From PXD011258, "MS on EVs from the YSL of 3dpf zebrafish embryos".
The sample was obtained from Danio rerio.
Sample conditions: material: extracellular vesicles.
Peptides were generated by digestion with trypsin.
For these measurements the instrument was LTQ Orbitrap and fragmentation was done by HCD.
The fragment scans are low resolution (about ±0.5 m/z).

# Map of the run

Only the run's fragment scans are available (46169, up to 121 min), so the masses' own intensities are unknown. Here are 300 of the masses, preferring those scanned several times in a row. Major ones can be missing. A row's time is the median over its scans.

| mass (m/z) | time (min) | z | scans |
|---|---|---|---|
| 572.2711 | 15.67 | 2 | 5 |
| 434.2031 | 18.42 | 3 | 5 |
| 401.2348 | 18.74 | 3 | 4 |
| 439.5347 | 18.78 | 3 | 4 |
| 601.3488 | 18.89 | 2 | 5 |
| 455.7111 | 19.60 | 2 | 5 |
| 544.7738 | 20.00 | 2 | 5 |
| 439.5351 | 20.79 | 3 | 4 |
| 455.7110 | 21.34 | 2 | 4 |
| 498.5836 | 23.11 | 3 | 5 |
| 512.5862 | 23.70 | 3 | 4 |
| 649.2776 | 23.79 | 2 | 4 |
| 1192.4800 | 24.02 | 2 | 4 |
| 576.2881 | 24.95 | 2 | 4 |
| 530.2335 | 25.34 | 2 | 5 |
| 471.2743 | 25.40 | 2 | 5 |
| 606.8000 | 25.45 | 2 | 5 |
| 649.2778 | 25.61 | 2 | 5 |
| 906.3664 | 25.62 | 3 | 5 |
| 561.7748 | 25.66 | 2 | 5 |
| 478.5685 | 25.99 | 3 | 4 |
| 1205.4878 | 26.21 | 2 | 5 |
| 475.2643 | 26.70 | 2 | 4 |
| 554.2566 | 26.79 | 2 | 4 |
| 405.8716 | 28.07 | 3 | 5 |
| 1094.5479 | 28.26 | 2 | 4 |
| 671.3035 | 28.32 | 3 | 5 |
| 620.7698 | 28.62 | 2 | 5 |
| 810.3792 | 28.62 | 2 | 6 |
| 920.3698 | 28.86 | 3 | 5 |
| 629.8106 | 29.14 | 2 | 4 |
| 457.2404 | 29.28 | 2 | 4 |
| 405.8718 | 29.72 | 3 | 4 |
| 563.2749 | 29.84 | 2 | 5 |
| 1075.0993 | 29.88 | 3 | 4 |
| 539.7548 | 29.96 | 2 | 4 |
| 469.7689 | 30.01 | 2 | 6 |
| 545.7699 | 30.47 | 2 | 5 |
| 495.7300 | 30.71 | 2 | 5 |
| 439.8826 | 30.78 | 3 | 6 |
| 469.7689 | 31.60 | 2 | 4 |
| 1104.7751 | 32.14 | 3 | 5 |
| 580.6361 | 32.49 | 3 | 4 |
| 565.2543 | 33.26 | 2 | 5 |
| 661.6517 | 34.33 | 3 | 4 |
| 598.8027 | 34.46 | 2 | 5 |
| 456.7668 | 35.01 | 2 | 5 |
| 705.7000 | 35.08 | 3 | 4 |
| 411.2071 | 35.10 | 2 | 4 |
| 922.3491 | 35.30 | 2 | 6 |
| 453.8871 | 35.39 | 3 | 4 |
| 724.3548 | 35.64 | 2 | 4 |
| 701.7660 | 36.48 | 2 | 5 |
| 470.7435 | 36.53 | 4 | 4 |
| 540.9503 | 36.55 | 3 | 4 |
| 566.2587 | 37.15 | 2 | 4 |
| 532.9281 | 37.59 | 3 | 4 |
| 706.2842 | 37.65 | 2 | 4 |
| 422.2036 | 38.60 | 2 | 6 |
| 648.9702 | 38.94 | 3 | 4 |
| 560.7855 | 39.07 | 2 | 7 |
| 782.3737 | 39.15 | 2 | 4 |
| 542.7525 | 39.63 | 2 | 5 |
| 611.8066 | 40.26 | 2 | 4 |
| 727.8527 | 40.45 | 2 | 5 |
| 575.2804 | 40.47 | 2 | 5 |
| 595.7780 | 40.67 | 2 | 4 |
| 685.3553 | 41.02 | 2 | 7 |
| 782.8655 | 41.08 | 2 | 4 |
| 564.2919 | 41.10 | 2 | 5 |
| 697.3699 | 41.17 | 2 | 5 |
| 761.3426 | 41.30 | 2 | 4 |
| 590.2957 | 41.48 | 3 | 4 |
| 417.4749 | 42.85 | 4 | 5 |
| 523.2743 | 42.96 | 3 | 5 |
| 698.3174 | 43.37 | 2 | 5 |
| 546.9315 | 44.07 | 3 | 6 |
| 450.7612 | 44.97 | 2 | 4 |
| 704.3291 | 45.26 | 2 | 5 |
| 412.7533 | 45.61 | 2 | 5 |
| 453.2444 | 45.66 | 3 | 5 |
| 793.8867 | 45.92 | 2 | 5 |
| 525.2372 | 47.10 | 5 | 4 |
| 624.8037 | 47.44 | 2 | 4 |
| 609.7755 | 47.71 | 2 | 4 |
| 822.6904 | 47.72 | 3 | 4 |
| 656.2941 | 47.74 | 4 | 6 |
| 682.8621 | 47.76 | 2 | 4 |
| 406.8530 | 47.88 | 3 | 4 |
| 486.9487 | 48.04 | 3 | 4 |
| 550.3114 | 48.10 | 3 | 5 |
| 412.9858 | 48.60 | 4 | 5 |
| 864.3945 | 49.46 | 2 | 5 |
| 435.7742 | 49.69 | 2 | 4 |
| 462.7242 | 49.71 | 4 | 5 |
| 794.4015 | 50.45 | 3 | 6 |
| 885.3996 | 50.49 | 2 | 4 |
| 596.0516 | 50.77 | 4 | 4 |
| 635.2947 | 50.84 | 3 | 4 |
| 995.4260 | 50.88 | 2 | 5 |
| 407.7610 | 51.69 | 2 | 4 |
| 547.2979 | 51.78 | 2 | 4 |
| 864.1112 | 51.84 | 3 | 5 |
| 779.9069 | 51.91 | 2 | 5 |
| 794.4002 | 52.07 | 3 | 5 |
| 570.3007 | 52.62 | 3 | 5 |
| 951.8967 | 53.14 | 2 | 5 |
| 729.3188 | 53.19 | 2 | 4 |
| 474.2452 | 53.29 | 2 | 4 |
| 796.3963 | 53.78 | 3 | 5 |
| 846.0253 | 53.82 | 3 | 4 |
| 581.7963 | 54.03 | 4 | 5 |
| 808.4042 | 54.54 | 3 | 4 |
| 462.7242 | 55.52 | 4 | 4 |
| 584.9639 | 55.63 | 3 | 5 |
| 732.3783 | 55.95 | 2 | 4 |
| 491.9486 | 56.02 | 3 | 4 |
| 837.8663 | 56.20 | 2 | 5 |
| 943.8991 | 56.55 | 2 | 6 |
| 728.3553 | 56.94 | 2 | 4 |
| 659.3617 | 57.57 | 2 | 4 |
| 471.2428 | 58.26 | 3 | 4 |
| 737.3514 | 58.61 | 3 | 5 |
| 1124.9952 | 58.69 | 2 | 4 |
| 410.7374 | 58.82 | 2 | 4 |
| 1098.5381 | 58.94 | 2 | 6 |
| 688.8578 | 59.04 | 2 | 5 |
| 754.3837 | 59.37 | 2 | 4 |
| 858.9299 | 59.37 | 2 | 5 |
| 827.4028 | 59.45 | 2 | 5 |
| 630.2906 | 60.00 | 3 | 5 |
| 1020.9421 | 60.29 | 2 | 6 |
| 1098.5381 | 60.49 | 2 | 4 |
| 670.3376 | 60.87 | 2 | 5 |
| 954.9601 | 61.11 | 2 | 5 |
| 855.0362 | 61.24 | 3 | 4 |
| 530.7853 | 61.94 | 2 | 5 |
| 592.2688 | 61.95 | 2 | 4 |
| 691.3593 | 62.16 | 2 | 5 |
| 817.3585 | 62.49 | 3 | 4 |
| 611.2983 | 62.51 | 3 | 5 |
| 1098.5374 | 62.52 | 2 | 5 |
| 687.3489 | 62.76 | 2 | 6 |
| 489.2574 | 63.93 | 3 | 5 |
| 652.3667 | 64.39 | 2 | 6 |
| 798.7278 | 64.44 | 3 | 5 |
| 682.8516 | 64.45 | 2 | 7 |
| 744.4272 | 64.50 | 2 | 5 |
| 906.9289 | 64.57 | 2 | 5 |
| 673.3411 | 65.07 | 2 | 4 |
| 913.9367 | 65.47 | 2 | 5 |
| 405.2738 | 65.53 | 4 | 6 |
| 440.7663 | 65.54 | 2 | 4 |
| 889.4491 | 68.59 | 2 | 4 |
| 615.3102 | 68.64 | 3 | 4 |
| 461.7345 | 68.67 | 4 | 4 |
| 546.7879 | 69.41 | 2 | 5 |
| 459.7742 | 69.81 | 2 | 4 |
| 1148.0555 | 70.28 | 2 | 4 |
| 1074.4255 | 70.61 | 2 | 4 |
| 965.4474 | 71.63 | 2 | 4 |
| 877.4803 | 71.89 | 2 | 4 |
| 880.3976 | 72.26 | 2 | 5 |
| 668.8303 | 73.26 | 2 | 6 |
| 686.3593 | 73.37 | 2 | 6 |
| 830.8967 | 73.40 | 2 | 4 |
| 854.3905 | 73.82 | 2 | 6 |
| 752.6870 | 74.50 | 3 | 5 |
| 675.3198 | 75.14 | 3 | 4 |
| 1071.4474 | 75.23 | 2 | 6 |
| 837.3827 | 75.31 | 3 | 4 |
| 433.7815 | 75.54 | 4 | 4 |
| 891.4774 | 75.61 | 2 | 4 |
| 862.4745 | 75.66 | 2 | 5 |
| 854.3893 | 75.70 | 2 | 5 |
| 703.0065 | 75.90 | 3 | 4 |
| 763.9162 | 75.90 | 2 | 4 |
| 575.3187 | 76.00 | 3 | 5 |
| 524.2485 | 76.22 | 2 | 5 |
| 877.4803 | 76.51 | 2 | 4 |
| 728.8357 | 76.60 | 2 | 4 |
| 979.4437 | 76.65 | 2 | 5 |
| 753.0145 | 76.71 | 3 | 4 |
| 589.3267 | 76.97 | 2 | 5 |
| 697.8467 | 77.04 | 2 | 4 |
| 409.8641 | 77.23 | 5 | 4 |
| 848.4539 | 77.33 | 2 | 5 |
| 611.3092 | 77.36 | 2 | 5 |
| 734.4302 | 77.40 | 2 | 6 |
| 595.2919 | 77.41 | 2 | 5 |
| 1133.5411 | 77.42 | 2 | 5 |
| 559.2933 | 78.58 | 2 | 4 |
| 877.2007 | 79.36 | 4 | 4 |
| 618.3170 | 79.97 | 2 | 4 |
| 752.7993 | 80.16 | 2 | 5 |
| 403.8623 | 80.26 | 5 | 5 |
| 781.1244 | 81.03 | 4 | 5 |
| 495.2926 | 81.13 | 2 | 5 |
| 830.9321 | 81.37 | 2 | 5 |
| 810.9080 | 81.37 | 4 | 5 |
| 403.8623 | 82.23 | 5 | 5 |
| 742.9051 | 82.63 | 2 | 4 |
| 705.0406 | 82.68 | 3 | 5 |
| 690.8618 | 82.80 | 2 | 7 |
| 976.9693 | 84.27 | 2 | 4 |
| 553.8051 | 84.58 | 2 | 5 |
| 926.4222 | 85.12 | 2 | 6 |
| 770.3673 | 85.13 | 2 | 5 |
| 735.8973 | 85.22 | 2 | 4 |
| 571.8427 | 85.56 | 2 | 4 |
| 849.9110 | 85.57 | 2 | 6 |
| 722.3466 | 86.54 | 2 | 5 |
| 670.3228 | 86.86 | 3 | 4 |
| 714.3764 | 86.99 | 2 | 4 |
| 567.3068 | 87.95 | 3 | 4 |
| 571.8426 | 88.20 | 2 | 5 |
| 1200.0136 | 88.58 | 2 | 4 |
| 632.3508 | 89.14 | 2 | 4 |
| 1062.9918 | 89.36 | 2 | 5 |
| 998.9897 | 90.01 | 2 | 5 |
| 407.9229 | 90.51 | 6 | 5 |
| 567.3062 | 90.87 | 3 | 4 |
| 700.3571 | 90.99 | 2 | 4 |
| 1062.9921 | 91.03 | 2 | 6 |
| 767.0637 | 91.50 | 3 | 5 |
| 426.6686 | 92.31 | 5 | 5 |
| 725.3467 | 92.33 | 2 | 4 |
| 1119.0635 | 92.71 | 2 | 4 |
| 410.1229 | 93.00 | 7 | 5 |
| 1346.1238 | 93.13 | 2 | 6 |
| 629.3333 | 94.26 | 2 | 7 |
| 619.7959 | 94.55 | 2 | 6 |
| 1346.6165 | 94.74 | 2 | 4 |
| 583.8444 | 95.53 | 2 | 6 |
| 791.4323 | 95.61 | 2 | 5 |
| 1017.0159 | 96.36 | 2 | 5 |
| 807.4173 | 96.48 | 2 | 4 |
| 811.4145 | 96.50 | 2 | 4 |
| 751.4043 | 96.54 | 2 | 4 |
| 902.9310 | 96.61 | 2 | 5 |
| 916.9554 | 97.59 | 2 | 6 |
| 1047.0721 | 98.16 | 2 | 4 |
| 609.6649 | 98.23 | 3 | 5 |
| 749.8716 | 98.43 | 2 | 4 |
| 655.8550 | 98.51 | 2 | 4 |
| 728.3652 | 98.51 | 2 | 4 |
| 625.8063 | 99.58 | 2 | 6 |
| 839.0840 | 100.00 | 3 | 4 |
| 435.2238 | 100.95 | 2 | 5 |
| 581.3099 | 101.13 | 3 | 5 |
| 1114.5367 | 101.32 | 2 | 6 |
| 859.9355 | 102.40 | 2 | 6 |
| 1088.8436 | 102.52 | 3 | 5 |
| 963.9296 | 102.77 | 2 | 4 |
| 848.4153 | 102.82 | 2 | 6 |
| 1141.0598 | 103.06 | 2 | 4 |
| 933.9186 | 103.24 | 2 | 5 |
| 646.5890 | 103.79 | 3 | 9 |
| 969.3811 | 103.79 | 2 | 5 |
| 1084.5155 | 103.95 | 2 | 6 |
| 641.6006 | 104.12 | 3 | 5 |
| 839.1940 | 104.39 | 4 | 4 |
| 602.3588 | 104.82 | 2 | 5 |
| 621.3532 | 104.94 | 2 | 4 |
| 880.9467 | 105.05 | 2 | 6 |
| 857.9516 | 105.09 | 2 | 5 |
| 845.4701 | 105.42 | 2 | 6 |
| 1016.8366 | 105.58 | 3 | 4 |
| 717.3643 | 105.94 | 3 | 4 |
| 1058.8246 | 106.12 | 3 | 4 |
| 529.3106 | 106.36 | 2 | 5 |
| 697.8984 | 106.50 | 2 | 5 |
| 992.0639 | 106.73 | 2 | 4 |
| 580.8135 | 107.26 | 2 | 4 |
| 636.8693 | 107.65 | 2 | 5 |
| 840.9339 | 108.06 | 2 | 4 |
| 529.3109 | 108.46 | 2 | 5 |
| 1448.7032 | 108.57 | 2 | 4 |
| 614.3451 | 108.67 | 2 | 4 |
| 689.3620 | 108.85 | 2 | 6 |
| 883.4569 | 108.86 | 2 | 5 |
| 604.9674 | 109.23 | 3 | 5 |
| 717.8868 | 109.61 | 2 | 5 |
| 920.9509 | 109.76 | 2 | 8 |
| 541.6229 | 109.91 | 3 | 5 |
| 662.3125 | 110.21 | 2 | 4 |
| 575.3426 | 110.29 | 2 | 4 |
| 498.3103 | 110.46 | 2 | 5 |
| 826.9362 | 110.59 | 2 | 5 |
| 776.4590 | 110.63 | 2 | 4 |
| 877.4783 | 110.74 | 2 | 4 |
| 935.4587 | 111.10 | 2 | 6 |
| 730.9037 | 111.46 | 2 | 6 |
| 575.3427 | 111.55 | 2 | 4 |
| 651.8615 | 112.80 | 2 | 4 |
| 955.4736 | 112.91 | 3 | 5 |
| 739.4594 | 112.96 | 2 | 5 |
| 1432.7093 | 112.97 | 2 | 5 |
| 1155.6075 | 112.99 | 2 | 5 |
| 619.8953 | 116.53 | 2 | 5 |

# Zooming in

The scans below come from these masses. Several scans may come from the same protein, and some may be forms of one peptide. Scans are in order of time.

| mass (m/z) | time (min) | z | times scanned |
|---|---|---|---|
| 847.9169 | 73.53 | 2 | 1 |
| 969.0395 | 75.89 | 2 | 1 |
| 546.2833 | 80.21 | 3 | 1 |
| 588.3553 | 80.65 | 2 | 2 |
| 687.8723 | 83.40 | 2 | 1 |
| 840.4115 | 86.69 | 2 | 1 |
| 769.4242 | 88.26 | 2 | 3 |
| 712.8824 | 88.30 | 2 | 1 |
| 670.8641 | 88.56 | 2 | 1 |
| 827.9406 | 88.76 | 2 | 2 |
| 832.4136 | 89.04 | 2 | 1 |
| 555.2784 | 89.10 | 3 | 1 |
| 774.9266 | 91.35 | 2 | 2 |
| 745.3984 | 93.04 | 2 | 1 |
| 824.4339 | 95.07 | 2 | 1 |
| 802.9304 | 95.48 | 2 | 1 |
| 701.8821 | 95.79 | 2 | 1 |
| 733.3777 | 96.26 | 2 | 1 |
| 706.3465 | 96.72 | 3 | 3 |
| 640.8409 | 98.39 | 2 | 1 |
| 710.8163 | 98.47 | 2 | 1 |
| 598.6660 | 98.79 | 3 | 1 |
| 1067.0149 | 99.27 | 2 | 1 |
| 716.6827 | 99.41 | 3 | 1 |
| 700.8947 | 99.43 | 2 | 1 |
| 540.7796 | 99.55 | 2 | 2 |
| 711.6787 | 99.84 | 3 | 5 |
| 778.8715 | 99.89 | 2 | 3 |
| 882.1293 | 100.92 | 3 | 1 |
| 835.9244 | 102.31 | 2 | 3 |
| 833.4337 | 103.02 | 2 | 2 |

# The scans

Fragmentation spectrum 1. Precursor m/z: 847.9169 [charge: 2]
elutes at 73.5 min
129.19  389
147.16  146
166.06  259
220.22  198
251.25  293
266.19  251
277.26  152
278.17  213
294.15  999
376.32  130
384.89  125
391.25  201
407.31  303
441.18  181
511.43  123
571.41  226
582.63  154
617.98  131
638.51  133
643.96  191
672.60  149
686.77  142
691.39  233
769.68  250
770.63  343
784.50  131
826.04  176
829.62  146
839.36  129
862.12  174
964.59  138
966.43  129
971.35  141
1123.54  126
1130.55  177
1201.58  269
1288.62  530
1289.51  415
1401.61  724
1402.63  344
Assignment: VH(cam)LSAMTENTYLMK (0.45) or (cam)-VHLSAMTENTYLMK (0.25) or something unlisted (0.30)
Same sequence; the site is what is uncertain.
Peak annotations for the first candidate:
129.19: y1-H2O
147.16: y1
266.19: a2
278.17: y2
294.15: b2
391.25: y3
407.31: b3
571.41: b10(2+)
1123.54: b10-H2O
1130.55: y9
1201.58: y10
1288.62: y11
1289.51: y11 13C
1401.61: y12
1402.63: y12 13C

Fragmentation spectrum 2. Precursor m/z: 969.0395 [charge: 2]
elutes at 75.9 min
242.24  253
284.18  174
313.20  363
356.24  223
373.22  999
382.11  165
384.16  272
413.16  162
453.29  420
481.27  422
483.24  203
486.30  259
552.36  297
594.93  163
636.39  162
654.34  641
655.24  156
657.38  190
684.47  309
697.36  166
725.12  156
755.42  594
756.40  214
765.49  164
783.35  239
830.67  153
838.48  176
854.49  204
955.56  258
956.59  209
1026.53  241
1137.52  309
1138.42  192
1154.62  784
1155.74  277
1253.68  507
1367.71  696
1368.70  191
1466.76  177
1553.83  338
Assignment: AVAAASVNVQATVTPALPEK (0.99)
Peak annotations:
242.24: b3
313.20: b4
356.24: a5
373.22: y3
384.16: b5
453.29: b6-H2O
486.30: y4
552.36: b7-H2O
636.39: y6-H2O
654.34: y6
655.24: y6 13C
684.47: y13(2+) or b8
725.12: y14-H2O(2+)
755.42: y7
756.40: y7 13C
765.49: b9-H2O
783.35: b9
854.49: y8
955.56: y9
1026.53: y10
1154.62: y11
1155.74: y11 13C
1253.68: y12
1367.71: y13
1368.70: y13 13C
1466.76: y14
1553.83: y15

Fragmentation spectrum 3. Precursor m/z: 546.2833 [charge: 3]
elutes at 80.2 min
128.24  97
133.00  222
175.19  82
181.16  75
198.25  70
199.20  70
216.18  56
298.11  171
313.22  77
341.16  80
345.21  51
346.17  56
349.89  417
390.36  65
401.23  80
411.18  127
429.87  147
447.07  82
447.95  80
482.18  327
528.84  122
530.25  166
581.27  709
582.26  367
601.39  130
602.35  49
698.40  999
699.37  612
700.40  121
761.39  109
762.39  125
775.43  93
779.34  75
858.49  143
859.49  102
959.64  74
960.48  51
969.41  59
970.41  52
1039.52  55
Assignment: HC(cam)IAVPTC(cam)PAELLR (0.99)
Peak annotations:
175.19: y1
298.11: b2
349.89: y6(2+)
390.36: b7(2+)
401.23: y3
411.18: b3
429.87: y7(2+)
482.18: b4
528.84: y9(2+)
530.25: y4
581.27: b5
601.39: y5
602.35: y5 13C
698.40: y6
761.39: b7-H2O
779.34: b7
858.49: y7
959.64: y8
960.48: y8 13C
1039.52: y9-NH3

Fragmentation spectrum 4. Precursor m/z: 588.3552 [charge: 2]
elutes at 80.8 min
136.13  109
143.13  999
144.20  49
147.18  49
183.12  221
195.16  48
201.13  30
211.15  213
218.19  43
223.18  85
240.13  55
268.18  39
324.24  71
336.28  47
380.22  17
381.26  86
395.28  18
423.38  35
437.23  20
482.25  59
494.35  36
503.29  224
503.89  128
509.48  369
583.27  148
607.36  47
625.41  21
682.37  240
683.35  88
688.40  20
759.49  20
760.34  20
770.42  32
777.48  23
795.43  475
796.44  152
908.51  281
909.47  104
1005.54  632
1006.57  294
Assignment: LPK(ac)IVTTYAK (0.85) or (ac)-LPKIVTTYAK (0.05)
Same sequence; the site is what is uncertain.
Peak annotations for the first candidate:
136.13: immonium Y
147.18: y1
183.12: a2
201.13: y2-NH3
211.15: b2
218.19: y2
381.26: y3 or b3
482.25: y4
494.35: b4
583.27: y5
682.37: y6
683.35: y6 13C
795.43: y7
796.44: y7 13C

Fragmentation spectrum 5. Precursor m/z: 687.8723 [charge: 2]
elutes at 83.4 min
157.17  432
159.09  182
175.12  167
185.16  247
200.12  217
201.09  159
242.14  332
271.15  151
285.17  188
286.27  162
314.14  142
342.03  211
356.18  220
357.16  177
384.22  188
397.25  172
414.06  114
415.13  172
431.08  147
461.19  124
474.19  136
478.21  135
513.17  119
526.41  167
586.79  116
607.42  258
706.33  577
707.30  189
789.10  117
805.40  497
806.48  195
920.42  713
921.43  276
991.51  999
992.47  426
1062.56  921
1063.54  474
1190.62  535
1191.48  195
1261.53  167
Assignment: LAGAAADVVEFGVR (0.99)
Peak annotations:
157.17: a2
175.12: y1
185.16: b2
242.14: b3
285.17: a4
314.14: y3-NH3
356.18: a5
384.22: b5
461.19: y4-NH3 or y8(2+)
478.21: y4
586.79: y12-H2O(2+)
607.42: y5
706.33: y6
707.30: y6 13C
805.40: y7
806.48: y7 13C
920.42: y8
921.43: y8 13C
991.51: y9
992.47: y9 13C
1062.56: y10
1063.54: y10 13C
1190.62: y12
1191.48: y12 13C
1261.53: y13

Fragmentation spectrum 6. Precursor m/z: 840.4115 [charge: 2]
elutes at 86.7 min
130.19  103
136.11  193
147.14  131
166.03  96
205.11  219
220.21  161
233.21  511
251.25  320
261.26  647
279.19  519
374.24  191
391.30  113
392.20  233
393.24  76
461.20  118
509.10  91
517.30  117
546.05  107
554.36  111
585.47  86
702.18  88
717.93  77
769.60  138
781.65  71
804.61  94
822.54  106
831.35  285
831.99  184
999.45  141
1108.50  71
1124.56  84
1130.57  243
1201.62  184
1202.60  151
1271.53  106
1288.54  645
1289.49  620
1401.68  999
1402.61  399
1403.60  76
Assignment: (ac)-VHLSAMTENTYLMK (0.70) or something unlisted (0.30)
Peak annotations:
130.19: y1-NH3
136.11: immonium Y
147.14: y1
251.25: a2
261.26: b2-H2O
279.19: b2
374.24: b3-H2O or y3-NH3
391.30: y3
392.20: b3
393.24: b3 13C
461.20: b4-H2O
554.36: y4
769.60: y6 or y13(2+)
831.35: precursor-H2O(2+)
999.45: y8
1108.50: b10-H2O
1130.57: y9
1201.62: y10
1202.60: y10 13C
1271.53: b11-H2O or y11-NH3
1288.54: y11
1289.49: y11 13C
1401.68: y12

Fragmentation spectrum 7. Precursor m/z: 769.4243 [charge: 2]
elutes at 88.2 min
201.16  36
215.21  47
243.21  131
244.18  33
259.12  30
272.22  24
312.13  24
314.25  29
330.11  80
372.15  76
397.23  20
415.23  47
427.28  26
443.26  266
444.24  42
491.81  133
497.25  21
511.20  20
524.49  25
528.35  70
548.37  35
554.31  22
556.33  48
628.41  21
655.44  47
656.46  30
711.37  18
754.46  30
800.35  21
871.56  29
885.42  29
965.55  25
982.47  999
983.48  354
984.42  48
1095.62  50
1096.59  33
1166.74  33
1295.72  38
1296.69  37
Assignment: IEEAIPMVTGPKPR (0.99)
Peak annotations:
215.21: a2
243.21: b2
272.22: y2
372.15: b3
415.23: a4
443.26: b4
444.24: b4 13C
491.81: y9(2+)
497.25: y4
528.35: a5
548.37: y10(2+)
554.31: y5
556.33: b5
655.44: y6
754.46: y7
885.42: y8
965.55: y9-NH3
982.47: y9
983.48: y9 13C
1095.62: y10
1096.59: y10 13C
1166.74: y11
1295.72: y12
1296.69: y12 13C

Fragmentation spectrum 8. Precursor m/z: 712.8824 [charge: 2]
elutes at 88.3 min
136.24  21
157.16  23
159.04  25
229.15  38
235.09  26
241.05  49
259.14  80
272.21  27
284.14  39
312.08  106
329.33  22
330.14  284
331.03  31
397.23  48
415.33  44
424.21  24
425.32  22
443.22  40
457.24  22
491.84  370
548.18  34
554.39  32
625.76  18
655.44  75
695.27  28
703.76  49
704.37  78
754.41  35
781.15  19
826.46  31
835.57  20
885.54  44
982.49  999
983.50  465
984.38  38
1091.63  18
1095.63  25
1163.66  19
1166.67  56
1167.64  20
Compared with scan 7, the neutral mass is about 113.08 Da lighter. Shared peaks include that scan's y5, y6, y7, y8, y9, y9(2+), y10 and y11. Moved by the same mass: that scan's b3 to 259.14 (b2 here), b4 to 330.14 (b3 here), b5 to 443.22 (b4 here).
Assignment: EEAIPMVTGPKPR (0.99)
Peak annotations:
157.16: y1-H2O
241.05: b2-H2O
259.14: b2
272.21: y2
312.08: b3-H2O
330.14: b3
415.33: a4
443.22: b4
491.84: y9(2+)
554.39: y5
655.44: y6
754.41: y7
885.54: y8
982.49: y9
983.50: y9 13C
1095.63: y10
1166.67: y11
1167.64: y11 13C

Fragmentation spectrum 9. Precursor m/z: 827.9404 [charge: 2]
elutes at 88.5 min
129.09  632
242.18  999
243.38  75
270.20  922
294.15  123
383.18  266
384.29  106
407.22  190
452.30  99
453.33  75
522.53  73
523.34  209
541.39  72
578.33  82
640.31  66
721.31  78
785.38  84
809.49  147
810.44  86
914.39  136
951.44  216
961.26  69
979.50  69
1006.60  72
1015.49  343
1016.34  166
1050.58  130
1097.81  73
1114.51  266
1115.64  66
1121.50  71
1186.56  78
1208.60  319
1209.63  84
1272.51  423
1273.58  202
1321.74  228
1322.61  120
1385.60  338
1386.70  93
Assignment: (cam)-VLLSAVTENTYLM(ox)K (0.65) or something unlisted (0.35)
Peak annotations:
129.09: a1
242.18: a2
270.20: b2
294.15: y2
383.18: b3
407.22: y3
452.30: b4-H2O
523.34: b5-H2O
541.39: b5
640.31: b6
785.38: y6
914.39: y7
1015.49: y8
1016.34: y8 13C
1114.51: y9
1115.64: y9 13C
1272.51: y11
1273.58: y11 13C
1385.60: y12
1386.70: y12 13C

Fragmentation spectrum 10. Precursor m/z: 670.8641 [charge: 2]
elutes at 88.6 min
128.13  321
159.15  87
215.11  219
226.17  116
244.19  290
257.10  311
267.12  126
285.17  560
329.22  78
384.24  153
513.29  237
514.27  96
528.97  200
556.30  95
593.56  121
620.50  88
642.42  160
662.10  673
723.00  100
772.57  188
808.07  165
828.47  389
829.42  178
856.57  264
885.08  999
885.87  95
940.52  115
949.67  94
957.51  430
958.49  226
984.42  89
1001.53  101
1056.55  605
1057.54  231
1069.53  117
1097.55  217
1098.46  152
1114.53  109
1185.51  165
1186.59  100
Assignment: (ac)-LEVEWERLPK (0.80) or something unlisted (0.20)
Peak annotations:
128.13: a1
159.15: immonium W
226.17: y2-H2O
244.19: y2
257.10: a2
267.12: b2-H2O
285.17: b2
384.24: b3
513.29: b4 or y4
528.97: y8(2+)
593.56: y9(2+)
642.42: y5
662.10: precursor-H2O(2+)
828.47: y6
829.42: y6 13C
940.52: y7-NH3
957.51: y7
958.49: y7 13C
984.42: b7
1056.55: y8
1057.54: y8 13C
1069.53: a8
1097.55: b8
1098.46: b8 13C
1185.51: y9
1186.59: y9 13C

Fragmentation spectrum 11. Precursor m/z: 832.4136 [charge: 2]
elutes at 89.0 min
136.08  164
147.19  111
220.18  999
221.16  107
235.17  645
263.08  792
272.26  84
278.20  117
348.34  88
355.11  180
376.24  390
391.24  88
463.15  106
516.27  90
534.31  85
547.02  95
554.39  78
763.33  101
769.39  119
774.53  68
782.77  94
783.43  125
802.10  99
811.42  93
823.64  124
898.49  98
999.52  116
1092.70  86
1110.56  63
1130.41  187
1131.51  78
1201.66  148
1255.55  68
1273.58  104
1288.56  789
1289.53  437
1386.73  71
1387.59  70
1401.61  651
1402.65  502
Assignment: (+26)-VHLSAMTENTYLMK (0.85) or something unlisted (0.15)
Peak annotations:
136.08: immonium Y
147.19: y1
235.17: a2
263.08: b2
278.20: y2
348.34: a3
376.24: b3
391.24: y3
463.15: b4
516.27: b5-H2O
534.31: b5
554.39: y4
769.39: y6
823.64: precursor-H2O(2+)
898.49: y7
999.52: y8
1092.70: b10-H2O
1110.56: b10
1130.41: y9
1131.51: y9 13C
1201.66: y10
1255.55: b11-H2O
1273.58: b11
1288.56: y11
1289.53: y11 13C
1386.73: b12
1387.59: b12 13C
1401.61: y12
1402.65: y12 13C

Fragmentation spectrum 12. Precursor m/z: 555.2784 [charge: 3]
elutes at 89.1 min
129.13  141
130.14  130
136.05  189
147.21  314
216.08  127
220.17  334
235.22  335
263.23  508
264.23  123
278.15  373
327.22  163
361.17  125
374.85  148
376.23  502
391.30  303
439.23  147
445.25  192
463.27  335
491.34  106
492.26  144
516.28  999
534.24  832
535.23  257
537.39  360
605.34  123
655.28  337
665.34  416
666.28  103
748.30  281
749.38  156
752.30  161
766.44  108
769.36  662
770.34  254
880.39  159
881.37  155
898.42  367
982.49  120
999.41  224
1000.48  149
Same neutral mass as scan 11, at another charge and at about the same time. The peaks in common include scan 11's b4, b5, y1, y2, y3, y6, y7 and y8.
Assignment: (+26)-VHLSAMTENTYLMK (0.90)
Peak annotations:
129.13: y1-H2O
136.05: immonium Y
147.21: y1
235.22: a2
263.23: b2
278.15: y2
374.85: b7-H2O(2+)
376.23: b3
391.30: y3
439.23: b8-H2O(2+)
445.25: b4-H2O
463.27: b4
491.34: y8-H2O(2+)
516.28: b5-H2O
534.24: b5
535.23: b5 13C
655.28: y5
665.34: b6
666.28: b6 13C
752.30: y6-NH3
766.44: b7
769.36: y6
770.34: y6 13C
880.39: y7-H2O
898.42: y7
982.49: y8-NH3
999.41: y8
1000.48: y8 13C

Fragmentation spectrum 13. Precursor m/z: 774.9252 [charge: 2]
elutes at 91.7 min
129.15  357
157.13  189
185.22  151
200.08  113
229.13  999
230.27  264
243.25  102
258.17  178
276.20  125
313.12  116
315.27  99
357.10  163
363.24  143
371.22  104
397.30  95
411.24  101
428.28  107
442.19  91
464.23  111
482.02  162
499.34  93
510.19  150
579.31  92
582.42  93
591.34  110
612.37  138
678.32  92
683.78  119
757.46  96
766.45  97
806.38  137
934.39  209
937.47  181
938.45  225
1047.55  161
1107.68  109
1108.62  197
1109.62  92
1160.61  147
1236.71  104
Assignment: ALQEGIAFQYAKPL (0.99)
Peak annotations:
157.13: a2
185.22: b2
229.13: y2
313.12: b3
357.10: y3
411.24: y4-NH3
428.28: y4
442.19: b4
482.02: b5-NH3
499.34: b5
591.34: y5
612.37: b6
937.47: y8
1107.68: y10
1236.71: y11

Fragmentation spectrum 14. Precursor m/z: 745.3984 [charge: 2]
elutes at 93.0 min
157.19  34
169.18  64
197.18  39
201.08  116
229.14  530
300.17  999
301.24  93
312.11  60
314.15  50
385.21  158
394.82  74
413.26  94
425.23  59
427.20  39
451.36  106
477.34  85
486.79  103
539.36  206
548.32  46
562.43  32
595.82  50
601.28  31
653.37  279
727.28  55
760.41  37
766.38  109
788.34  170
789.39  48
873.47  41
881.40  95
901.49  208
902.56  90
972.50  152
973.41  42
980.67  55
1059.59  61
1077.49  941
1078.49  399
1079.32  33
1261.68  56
Assignment: VEALPVDLPEHIAS (0.99)
Peak annotations:
201.08: a2
229.14: b2
300.17: b3
385.21: a4
413.26: b4
427.20: y4
539.36: y10(2+)
595.82: y11(2+)
653.37: y6
766.38: y7
881.40: y8
1059.59: y10-H2O
1077.49: y10
1078.49: y10 13C
1261.68: y12

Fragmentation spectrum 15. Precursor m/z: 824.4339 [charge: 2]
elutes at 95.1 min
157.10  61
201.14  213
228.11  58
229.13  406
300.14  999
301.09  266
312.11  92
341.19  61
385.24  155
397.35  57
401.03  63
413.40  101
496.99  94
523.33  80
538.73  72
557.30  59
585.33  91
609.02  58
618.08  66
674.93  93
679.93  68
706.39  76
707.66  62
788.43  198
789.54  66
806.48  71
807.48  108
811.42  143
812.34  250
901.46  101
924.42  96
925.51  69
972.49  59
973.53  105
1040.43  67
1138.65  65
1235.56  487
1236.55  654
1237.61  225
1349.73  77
Relative to scan 14, this peptide measures about 158.07 Da heavier. Shared peaks include that scan's b2, b3 and b4. Moved by the same mass, divided by the ion's charge: that scan's y4 to 585.33 (y6 here), y6 to 811.42 (y8 here), y7 to 924.42 (y9 here), y10 to 1235.56 (y12 here), y11(2+) to 674.93 (y13(2+) here).
Assignment: VEALPVDLPEHIASAS (0.99)
Peak annotations:
201.14: a2
229.13: b2
300.14: b3
385.24: a4
397.35: y8-H2O(2+)
413.40: b4
585.33: y6
674.93: y13(2+)
706.39: b7-H2O
811.42: y8
924.42: y9
925.51: y9 13C
1138.65: y11
1235.56: y12

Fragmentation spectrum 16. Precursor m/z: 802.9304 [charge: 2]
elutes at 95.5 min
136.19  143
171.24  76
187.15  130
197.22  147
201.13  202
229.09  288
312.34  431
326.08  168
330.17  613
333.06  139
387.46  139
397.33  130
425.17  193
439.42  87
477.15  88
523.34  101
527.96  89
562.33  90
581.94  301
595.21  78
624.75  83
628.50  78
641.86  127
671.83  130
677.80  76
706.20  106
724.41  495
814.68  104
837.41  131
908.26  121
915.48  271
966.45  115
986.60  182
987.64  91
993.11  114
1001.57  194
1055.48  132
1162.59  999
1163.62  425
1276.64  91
Assignment: VETLPVELPEHIASA (0.90)
Peak annotations:
201.13: a2
229.09: b2
330.17: b3
425.17: b4-H2O
581.94: y11(2+)
724.41: y7
837.41: y8
966.45: y9
1162.59: y11
1163.62: y11 13C

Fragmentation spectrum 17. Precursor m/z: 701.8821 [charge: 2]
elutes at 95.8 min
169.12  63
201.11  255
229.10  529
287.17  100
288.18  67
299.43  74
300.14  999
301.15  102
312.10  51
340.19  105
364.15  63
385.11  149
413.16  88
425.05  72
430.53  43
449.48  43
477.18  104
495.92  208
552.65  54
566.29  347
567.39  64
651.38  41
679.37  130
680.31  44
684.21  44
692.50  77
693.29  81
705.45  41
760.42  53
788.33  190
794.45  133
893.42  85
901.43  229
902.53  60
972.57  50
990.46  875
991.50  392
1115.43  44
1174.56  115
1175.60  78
Compared with scan 14, the neutral mass is about 87.03 Da lighter. Recurring here: that scan's b2, b3 and b4. Shifted by that mass: that scan's y4 to 340.19 (y3 here), y6 to 566.29 (y5 here), y7 to 679.37 (y6 here), y8 to 794.45 (y7 here), y10 to 990.46 (y9 here).
Assignment: VEALPVDLPEHIA (0.99)
Peak annotations:
201.11: a2
229.10: b2
300.14: b3
340.19: y3
385.11: a4
413.16: b4
495.92: y9(2+)
566.29: y5
567.39: y5 13C
679.37: y6
680.31: y6 13C
794.45: y7
893.42: y8
972.57: y9-H2O
990.46: y9
991.50: y9 13C
1174.56: y11
1175.60: y11 13C

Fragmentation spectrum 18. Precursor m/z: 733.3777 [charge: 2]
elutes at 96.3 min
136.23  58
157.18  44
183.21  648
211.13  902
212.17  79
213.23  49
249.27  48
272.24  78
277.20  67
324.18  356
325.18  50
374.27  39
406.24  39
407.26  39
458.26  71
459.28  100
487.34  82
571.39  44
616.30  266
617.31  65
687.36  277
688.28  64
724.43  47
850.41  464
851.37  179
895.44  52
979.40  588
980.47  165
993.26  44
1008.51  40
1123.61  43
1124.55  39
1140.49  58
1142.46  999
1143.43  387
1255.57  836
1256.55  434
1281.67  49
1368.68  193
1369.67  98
Assignment: PLLYEYAGTWPR (0.99)
Peak annotations:
136.23: immonium Y
157.18: y1-H2O
183.21: a2
211.13: b2
272.24: y2
324.18: b3
458.26: y3
459.28: a4
487.34: b4
616.30: y5 or b5
687.36: y6
688.28: y6 13C
724.43: precursor-H2O(2+)
850.41: y7
851.37: y7 13C
979.40: y8
980.47: y8 13C
1008.51: b9
1142.46: y9
1143.43: y9 13C
1255.57: y10
1256.55: y10 13C
1368.68: y11
1369.67: y11 13C

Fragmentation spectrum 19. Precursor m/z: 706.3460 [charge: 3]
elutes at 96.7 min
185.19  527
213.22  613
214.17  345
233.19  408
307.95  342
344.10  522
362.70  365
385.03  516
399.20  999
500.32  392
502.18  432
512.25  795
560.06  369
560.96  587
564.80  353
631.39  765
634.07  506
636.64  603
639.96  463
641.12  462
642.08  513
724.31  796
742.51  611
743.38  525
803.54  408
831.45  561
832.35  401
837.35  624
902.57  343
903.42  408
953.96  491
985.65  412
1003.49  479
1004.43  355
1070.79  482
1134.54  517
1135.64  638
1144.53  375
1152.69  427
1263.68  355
Assignment: (+26)-VSADLETIQMTASLAM(ox)HEK (0.85) or something unlisted (0.15)
Peak annotations:
185.19: a2
213.22: b2
399.20: b4
502.18: y9(2+)
512.25: b5
631.39: y5
742.51: b7
803.54: y14(2+)
831.45: y7
902.57: y8
1003.49: y9
1004.43: y9 13C
1134.54: y10

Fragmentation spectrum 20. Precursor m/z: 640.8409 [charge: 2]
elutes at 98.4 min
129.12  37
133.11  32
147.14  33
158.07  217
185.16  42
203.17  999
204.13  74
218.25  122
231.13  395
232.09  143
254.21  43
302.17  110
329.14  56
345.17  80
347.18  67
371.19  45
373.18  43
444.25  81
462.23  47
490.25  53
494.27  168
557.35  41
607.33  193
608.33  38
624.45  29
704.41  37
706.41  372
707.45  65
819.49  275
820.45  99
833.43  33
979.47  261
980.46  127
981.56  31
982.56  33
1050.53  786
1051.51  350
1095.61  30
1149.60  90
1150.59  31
Assignment: MVAC(cam)IVLFEAK (0.99)
Peak annotations:
129.12: y1-H2O
147.14: y1
203.17: a2
218.25: y2
231.13: b2
302.17: b3
329.14: y3-H2O
347.18: y3
444.25: b4-H2O
462.23: b4
490.25: y8(2+)
494.27: y4
557.35: b5-H2O
607.33: y5
608.33: y5 13C
706.41: y6
707.45: y6 13C
819.49: y7
820.45: y7 13C
979.47: y8
980.46: y8 13C
1050.53: y9
1051.51: y9 13C
1149.60: y10
1150.59: y10 13C

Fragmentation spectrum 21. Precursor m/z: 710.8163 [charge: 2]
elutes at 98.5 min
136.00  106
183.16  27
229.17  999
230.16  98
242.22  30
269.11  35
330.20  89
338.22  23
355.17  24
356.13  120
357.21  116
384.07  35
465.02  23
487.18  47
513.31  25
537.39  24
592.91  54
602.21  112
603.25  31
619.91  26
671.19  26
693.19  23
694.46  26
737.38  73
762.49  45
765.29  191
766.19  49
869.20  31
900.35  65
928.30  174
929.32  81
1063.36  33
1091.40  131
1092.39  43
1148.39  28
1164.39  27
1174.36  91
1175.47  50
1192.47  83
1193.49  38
Assignment: AFHMDYYYTPL (0.99)
Peak annotations:
136.00: immonium Y
229.17: y2
330.20: y3
338.22: b3-H2O
356.13: b3
487.18: b4
602.21: b5
603.25: b5 13C
737.38: a6
765.29: b6
766.19: b6 13C
900.35: a7
928.30: b7
929.32: b7 13C
1063.36: a8
1091.40: b8
1092.39: b8 13C
1164.39: a9
1174.36: b9-H2O
1192.47: b9
1193.49: b9 13C

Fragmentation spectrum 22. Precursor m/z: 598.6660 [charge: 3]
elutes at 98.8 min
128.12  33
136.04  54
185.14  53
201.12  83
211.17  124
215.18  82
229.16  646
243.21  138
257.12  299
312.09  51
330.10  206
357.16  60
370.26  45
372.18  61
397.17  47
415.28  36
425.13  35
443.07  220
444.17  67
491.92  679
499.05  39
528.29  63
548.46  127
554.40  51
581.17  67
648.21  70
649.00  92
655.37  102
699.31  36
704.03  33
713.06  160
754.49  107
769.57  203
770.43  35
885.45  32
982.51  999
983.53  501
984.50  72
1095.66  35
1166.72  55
Compared with scan 7, the neutral mass is about 256.14 Da heavier. The peaks in common include that scan's y6, y7, y8, y9, y9(2+), y10, y10(2+) and y11. Moved by the same mass: scan 7's b4 to 699.31 (b6 here).
Assignment: (ac)-TIIEEAIPMVTGPKPR (0.80) or something unlisted (0.20)
Peak annotations:
201.12: y3(2+)
229.16: a2
257.12: b2
370.26: b3
443.07: y8(2+)
491.92: y9(2+)
548.46: y10(2+)
554.40: y5
648.21: y12(2+)
655.37: y6
699.31: b6
704.03: y13-H2O(2+)
713.06: y13(2+)
754.49: y7
769.57: y14(2+)
885.45: y8
982.51: y9
983.53: y9 13C
1095.66: y10
1166.72: y11

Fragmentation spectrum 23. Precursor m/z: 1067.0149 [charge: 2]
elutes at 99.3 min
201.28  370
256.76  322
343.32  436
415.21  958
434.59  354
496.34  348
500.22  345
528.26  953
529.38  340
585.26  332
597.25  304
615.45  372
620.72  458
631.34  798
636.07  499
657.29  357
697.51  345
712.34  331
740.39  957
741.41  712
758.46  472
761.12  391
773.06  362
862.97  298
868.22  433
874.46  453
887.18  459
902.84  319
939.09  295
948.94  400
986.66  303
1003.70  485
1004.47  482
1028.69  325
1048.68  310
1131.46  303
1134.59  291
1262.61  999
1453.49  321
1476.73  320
Relative to scan 19, the neutral mass is about 16.00 Da heavier. Recurring here: scan 19's y5, y9 and y10. Moved by the same mass: scan 19's b4 to 415.21, b5 to 528.26, b7 to 758.46.
Assignment: (ac)-VSADLETIQMTASLAM(ox)HEK (0.80) or something unlisted (0.20)
Peak annotations:
201.28: a2
415.21: b4
528.26: b5
529.38: b5 13C
631.34: y5
657.29: b6
740.39: b7-H2O
758.46: b7
1003.70: y9
1134.59: y10
1262.61: y11
1476.73: y13

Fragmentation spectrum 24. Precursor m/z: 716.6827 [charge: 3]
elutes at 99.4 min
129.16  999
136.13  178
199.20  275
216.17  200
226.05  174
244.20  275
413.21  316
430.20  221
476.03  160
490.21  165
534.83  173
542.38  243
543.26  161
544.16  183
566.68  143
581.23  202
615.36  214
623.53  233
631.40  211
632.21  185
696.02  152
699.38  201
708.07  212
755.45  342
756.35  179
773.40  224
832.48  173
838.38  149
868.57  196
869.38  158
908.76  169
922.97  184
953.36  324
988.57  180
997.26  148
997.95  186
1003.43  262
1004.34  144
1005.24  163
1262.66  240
Assignment: (cam)-VSADLETIQM(ox)TASLAMHEK (0.25) or (cam)-VSADLETIQMTASLAM(ox)HEK (0.10) or something unlisted (0.65)
Same sequence; the site is what is uncertain.
Peak annotations for the first candidate:
129.16: a1 or y1-H2O
216.17: a2
244.20: b2
413.21: y3
430.20: b4
544.16: y4
581.23: b10(2+)
615.36: y5
755.45: b7-H2O
756.35: b7-H2O 13C
773.40: b7
953.36: y17(2+)
1262.66: y11 or b11

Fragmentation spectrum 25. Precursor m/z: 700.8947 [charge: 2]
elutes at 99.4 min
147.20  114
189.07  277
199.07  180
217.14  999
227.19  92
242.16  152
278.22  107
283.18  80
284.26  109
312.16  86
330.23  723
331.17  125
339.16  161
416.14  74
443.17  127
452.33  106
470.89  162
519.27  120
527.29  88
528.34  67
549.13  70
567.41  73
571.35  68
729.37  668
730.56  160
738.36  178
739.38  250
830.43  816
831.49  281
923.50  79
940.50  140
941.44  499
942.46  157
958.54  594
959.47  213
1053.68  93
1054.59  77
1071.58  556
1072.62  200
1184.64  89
Assignment: SEILQTPIQLMK (0.50) or SEILQTPLQLMK (0.50)
These differ only by I and L, which have the same mass.
Peak annotations for the first candidate:
147.20: y1
189.07: a2
199.07: b2-H2O
217.14: b2
278.22: y2
312.16: b3-H2O
330.23: b3
416.14: y7(2+)
443.17: b4
470.89: y8-H2O(2+)
519.27: y4
527.29: y9-H2O(2+)
571.35: b5
729.37: y6
730.56: y6 13C
830.43: y7
831.49: y7 13C
940.50: y8-H2O
941.44: y8-NH3
942.46: y8-NH3 13C
958.54: y8
959.47: y8 13C
1053.68: y9-H2O
1071.58: y9
1072.62: y9 13C
1184.64: y10

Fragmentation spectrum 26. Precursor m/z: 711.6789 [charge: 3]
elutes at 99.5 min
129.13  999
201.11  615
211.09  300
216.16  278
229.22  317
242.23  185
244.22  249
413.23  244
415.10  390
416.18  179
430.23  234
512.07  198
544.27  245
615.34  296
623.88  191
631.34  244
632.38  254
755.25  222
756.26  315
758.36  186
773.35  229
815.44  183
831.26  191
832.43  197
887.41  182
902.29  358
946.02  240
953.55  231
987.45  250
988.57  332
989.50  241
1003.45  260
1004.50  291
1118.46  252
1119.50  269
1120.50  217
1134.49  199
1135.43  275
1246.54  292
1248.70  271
Assignment: (ac)-VSADLETIQM(ox)TASLAMHEK (0.45) or (ac)-VSADLETIQMTASLAM(ox)HEK (0.45)
Same sequence; the site is what is uncertain.
Peak annotations for the first candidate:
129.13: y1-H2O
201.11: a2
211.09: b2-H2O
229.22: b2
413.23: y3
415.10: b4
544.27: y4
615.34: y5
758.36: b7
815.44: y7
987.45: y9 or y18-H2O(2+)
1134.49: y10

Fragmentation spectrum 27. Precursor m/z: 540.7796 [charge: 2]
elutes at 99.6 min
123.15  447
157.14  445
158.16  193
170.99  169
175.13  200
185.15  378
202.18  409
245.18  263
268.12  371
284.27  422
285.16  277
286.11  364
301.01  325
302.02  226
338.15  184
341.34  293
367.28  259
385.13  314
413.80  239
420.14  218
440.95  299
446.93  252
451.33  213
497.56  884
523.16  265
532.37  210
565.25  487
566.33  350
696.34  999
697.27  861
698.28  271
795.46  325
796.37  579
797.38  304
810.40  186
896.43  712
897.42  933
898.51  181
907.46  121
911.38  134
Assignment: SPTVMNLYR (0.99)
Peak annotations:
157.14: a2 or y1-H2O
175.13: y1
185.15: b2
268.12: b3-H2O
286.11: b3
338.15: y2
385.13: b4
451.33: y3
497.56: y8(2+)
565.25: y4
696.34: y5
795.46: y6
896.43: y7

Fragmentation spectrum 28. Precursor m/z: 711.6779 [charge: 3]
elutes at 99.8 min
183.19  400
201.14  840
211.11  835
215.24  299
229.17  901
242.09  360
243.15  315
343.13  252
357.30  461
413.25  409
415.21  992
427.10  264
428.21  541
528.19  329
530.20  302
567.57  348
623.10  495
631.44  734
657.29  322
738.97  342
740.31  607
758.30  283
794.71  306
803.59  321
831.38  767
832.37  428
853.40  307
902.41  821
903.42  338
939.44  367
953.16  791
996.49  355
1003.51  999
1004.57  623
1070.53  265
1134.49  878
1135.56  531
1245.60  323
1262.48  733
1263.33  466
Compared with scan 19, the neutral mass is about 16.00 Da heavier. Shared peaks include that scan's y5, y7, y8, y9, y10 and y14(2+). Shifted by that mass: that scan's b2 to 229.17, b4 to 415.21, b5 to 528.19, b7 to 758.30.
Assignment: (ac)-VSADLETIQMTASLAM(ox)HEK (0.85) or something unlisted (0.15)
Peak annotations:
201.14: a2
211.11: b2-H2O
229.17: b2
413.25: y3
415.21: b4
528.19: b5
631.44: y5
657.29: b6
738.97: y13(2+)
758.30: b7
803.59: y14(2+)
831.38: y7
832.37: y7 13C
902.41: y8
903.42: y8 13C
953.16: y17(2+)
996.49: y18(2+)
1003.51: y9
1004.57: y9 13C
1134.49: y10
1135.56: y10 13C
1262.48: y11
1263.33: y11 13C

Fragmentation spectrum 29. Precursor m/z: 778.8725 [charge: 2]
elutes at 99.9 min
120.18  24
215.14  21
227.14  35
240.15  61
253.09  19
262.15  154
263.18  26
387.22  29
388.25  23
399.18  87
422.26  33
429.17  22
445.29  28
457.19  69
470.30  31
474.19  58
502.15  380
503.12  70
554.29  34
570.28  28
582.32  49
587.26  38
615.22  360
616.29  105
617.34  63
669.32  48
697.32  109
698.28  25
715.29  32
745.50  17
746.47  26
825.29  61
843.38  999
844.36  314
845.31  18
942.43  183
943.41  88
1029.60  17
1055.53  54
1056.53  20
Assignment: QQMNLVPEFAHDK (0.90)
Peak annotations:
120.18: immonium F
240.15: b2-NH3
262.15: y2
399.18: y3
422.26: y7(2+)
470.30: y4
474.19: a4
502.15: b4
503.12: b4 13C
587.26: a5
615.22: b5
616.29: b5 13C
697.32: b6-NH3
698.28: b6-NH3 13C
746.47: y6
825.29: y7-H2O
843.38: y7
844.36: y7 13C
942.43: y8
943.41: y8 13C
1055.53: y9
1056.53: y9 13C

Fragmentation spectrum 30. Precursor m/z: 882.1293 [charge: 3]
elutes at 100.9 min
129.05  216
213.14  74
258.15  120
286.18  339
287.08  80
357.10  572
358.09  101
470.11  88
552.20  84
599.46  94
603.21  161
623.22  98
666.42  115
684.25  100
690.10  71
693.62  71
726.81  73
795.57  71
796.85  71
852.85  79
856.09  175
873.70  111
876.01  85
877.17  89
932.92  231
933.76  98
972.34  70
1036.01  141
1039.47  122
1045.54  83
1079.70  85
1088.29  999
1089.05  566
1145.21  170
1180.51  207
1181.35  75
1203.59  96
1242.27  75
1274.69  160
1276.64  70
Assignment: (cam)-VEALPVDLPEHIASASFETHAVVR (0.30) or VE(cam)ALPVDLPEHIASASFETHAVVR (0.05) or something unlisted (0.65)
Same sequence; the site is what is uncertain.
Peak annotations for the first candidate:
129.05: a1
258.15: a2
286.18: b2
357.10: b3
358.09: b3 13C
552.20: y15(3+)
666.42: b6
693.62: y19(3+)
876.01: y16(2+)
932.92: y17(2+)
1039.47: y19(2+)
1045.54: y9
1088.29: y20(2+)
1180.51: y22(2+)
1203.59: y11
1274.69: y12

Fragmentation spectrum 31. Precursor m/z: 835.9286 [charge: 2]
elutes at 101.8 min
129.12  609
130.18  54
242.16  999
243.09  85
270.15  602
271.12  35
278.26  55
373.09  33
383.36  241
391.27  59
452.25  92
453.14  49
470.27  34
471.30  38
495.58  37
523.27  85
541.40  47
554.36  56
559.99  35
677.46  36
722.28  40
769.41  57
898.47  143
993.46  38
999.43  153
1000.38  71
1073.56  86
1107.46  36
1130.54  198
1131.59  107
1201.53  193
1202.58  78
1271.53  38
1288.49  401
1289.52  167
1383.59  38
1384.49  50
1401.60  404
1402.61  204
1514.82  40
Assignment: (cam)-VLLSAMTENTYLMK (0.70) or something unlisted (0.30)
Peak annotations:
129.12: a1
242.16: a2
270.15: b2
278.26: y2
373.09: y3-H2O
383.36: b3
391.27: y3
452.25: b4-H2O
470.27: b4
523.27: b5-H2O
541.40: b5
554.36: y4
769.41: y6
898.47: y7
999.43: y8
1000.38: y8 13C
1130.54: y9
1131.59: y9 13C
1201.53: y10
1202.58: y10 13C
1271.53: y11-NH3
1288.49: y11
1289.52: y11 13C
1383.59: y12-H2O
1401.60: y12
1402.61: y12 13C
1514.82: y13

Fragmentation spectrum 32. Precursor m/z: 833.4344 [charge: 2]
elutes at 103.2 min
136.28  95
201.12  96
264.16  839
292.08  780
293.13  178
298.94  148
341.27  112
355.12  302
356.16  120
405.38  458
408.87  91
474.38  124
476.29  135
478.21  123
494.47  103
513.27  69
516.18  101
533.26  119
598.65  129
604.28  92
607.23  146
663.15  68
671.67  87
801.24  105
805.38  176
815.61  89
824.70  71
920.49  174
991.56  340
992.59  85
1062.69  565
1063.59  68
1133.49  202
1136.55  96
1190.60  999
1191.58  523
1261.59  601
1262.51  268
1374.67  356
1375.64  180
Against scan 5, the neutral mass is about 291.12 Da heavier. The peaks in common include that scan's y4, y5, y7, y8, y9, y10, y12 and y13. Shifted by that mass: scan 5's b2 to 476.29 (b4 here), b3 to 533.26 (b5 here).
Assignment: (cam)-AYLAGAAADVVEFGVR (0.70) or something unlisted (0.30)
Peak annotations:
264.16: a2
292.08: b2
405.38: b3
476.29: b4
478.21: y4
516.18: b5-NH3
533.26: b5
604.28: b6
607.23: y5
805.38: y7
920.49: y8
991.56: y9
992.59: y9 13C
1062.69: y10
1063.59: y10 13C
1133.49: y11
1190.60: y12
1191.58: y12 13C
1261.59: y13
1262.51: y13 13C
1374.67: y14
1375.64: y14 13C

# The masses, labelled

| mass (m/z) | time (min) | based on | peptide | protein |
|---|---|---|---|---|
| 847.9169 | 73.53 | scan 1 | VH(cam)LSAMTENTYLMK (only a guess) | a variant or close relative of vtg1, if the peptide is right |
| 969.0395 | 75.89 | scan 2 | AVAAASVNVQATVTPALPEK | a variant or close relative of vtg1 |
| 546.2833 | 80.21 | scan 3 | HC(cam)IAVPTC(cam)PAELLR | a variant or close relative of vtg1 |
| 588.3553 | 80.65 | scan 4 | LPK(ac)IVTTYAK (site uncertain) | a variant or close relative of vtg1 |
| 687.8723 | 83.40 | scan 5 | LAGAAADVVEFGVR | a variant or close relative of vtg1 |
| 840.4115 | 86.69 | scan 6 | (ac)-VHLSAMTENTYLMK (uncertain) | a variant or close relative of vtg1, if the peptide is right |
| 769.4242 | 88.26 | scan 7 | IEEAIPMVTGPKPR | a variant or close relative of vtg1 |
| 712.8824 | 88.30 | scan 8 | EEAIPMVTGPKPR | a variant or close relative of vtg1 |
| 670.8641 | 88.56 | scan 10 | (ac)-LEVEWERLPK (uncertain) | a variant or close relative of vtg1, if the peptide is right |
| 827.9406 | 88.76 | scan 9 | (cam)-VLLSAVTENTYLM(ox)K (uncertain) | a variant or close relative of vtg1, if the peptide is right |
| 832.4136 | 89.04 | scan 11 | (+26)-VHLSAMTENTYLMK | a variant or close relative of vtg1 |
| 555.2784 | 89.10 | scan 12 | (+26)-VHLSAMTENTYLMK | a variant or close relative of vtg1 |
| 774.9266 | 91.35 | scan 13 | ALQEGIAFQYAKPL | a variant or close relative of vtg1 |
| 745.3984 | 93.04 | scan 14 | VEALPVDLPEHIAS | a variant or close relative of vtg1 |
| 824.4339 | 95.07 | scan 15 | VEALPVDLPEHIASAS | a variant or close relative of vtg1 |
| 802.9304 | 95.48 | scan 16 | VETLPVELPEHIASA | a variant or close relative of vtg1 |
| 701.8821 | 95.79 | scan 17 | VEALPVDLPEHIA | a variant or close relative of vtg1 |
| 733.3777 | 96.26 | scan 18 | PLLYEYAGTWPR | a variant or close relative of vtg1 |
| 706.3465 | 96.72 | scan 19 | (+26)-VSADLETIQMTASLAM(ox)HEK | a variant or close relative of vtg1 |
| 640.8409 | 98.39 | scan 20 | MVAC(cam)IVLFEAK | a variant or close relative of vtg1 |
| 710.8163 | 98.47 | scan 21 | AFHMDYYYTPL | a variant or close relative of vtg1 |
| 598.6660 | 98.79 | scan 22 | (ac)-TIIEEAIPMVTGPKPR (uncertain) | a variant or close relative of vtg1, if the peptide is right |
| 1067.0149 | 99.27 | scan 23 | (ac)-VSADLETIQMTASLAM(ox)HEK (uncertain) | a variant or close relative of vtg1, if the peptide is right |
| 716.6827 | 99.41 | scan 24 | (cam)-VSADLETIQM(ox)TASLAMHEK (only a guess) | a variant or close relative of vtg1, if the peptide is right |
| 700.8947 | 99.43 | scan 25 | SEILQTPIQLMK (I or L uncertain) | a variant or close relative of vtg1 |
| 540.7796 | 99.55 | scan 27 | SPTVMNLYR | a variant or close relative of vtg1 |
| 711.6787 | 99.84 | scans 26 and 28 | (ac)-VSADLETIQMTASLAM(ox)HEK | a variant or close relative of vtg1 |
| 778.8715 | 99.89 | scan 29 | QQMNLVPEFAHDK | a variant or close relative of vtg1 |
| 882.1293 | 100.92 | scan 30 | (cam)-VEALPVDLPEHIASASFETHAVVR (only a guess) | a variant or close relative of vtg1, if the peptide is right |
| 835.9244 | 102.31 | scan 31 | (cam)-VLLSAMTENTYLMK (uncertain) | a variant or close relative of vtg1, if the peptide is right |
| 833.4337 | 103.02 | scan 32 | (cam)-AYLAGAAADVVEFGVR (uncertain) | a variant or close relative of vtg1, if the peptide is right |

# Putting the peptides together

- Scans 2, 3, 4, 5, 7, 8, 11, 12, 13, 14, 15, 16, 17, 18, 19, 20, 21, 25, 26, 27, 28 and 29: 19 peptides of Vitellogenin 1 (vtg1, Q1LWN2) or of its close relatives. Scans 1, 6, 9, 10, 22, 23, 24, 30, 31 and 32 may belong here too.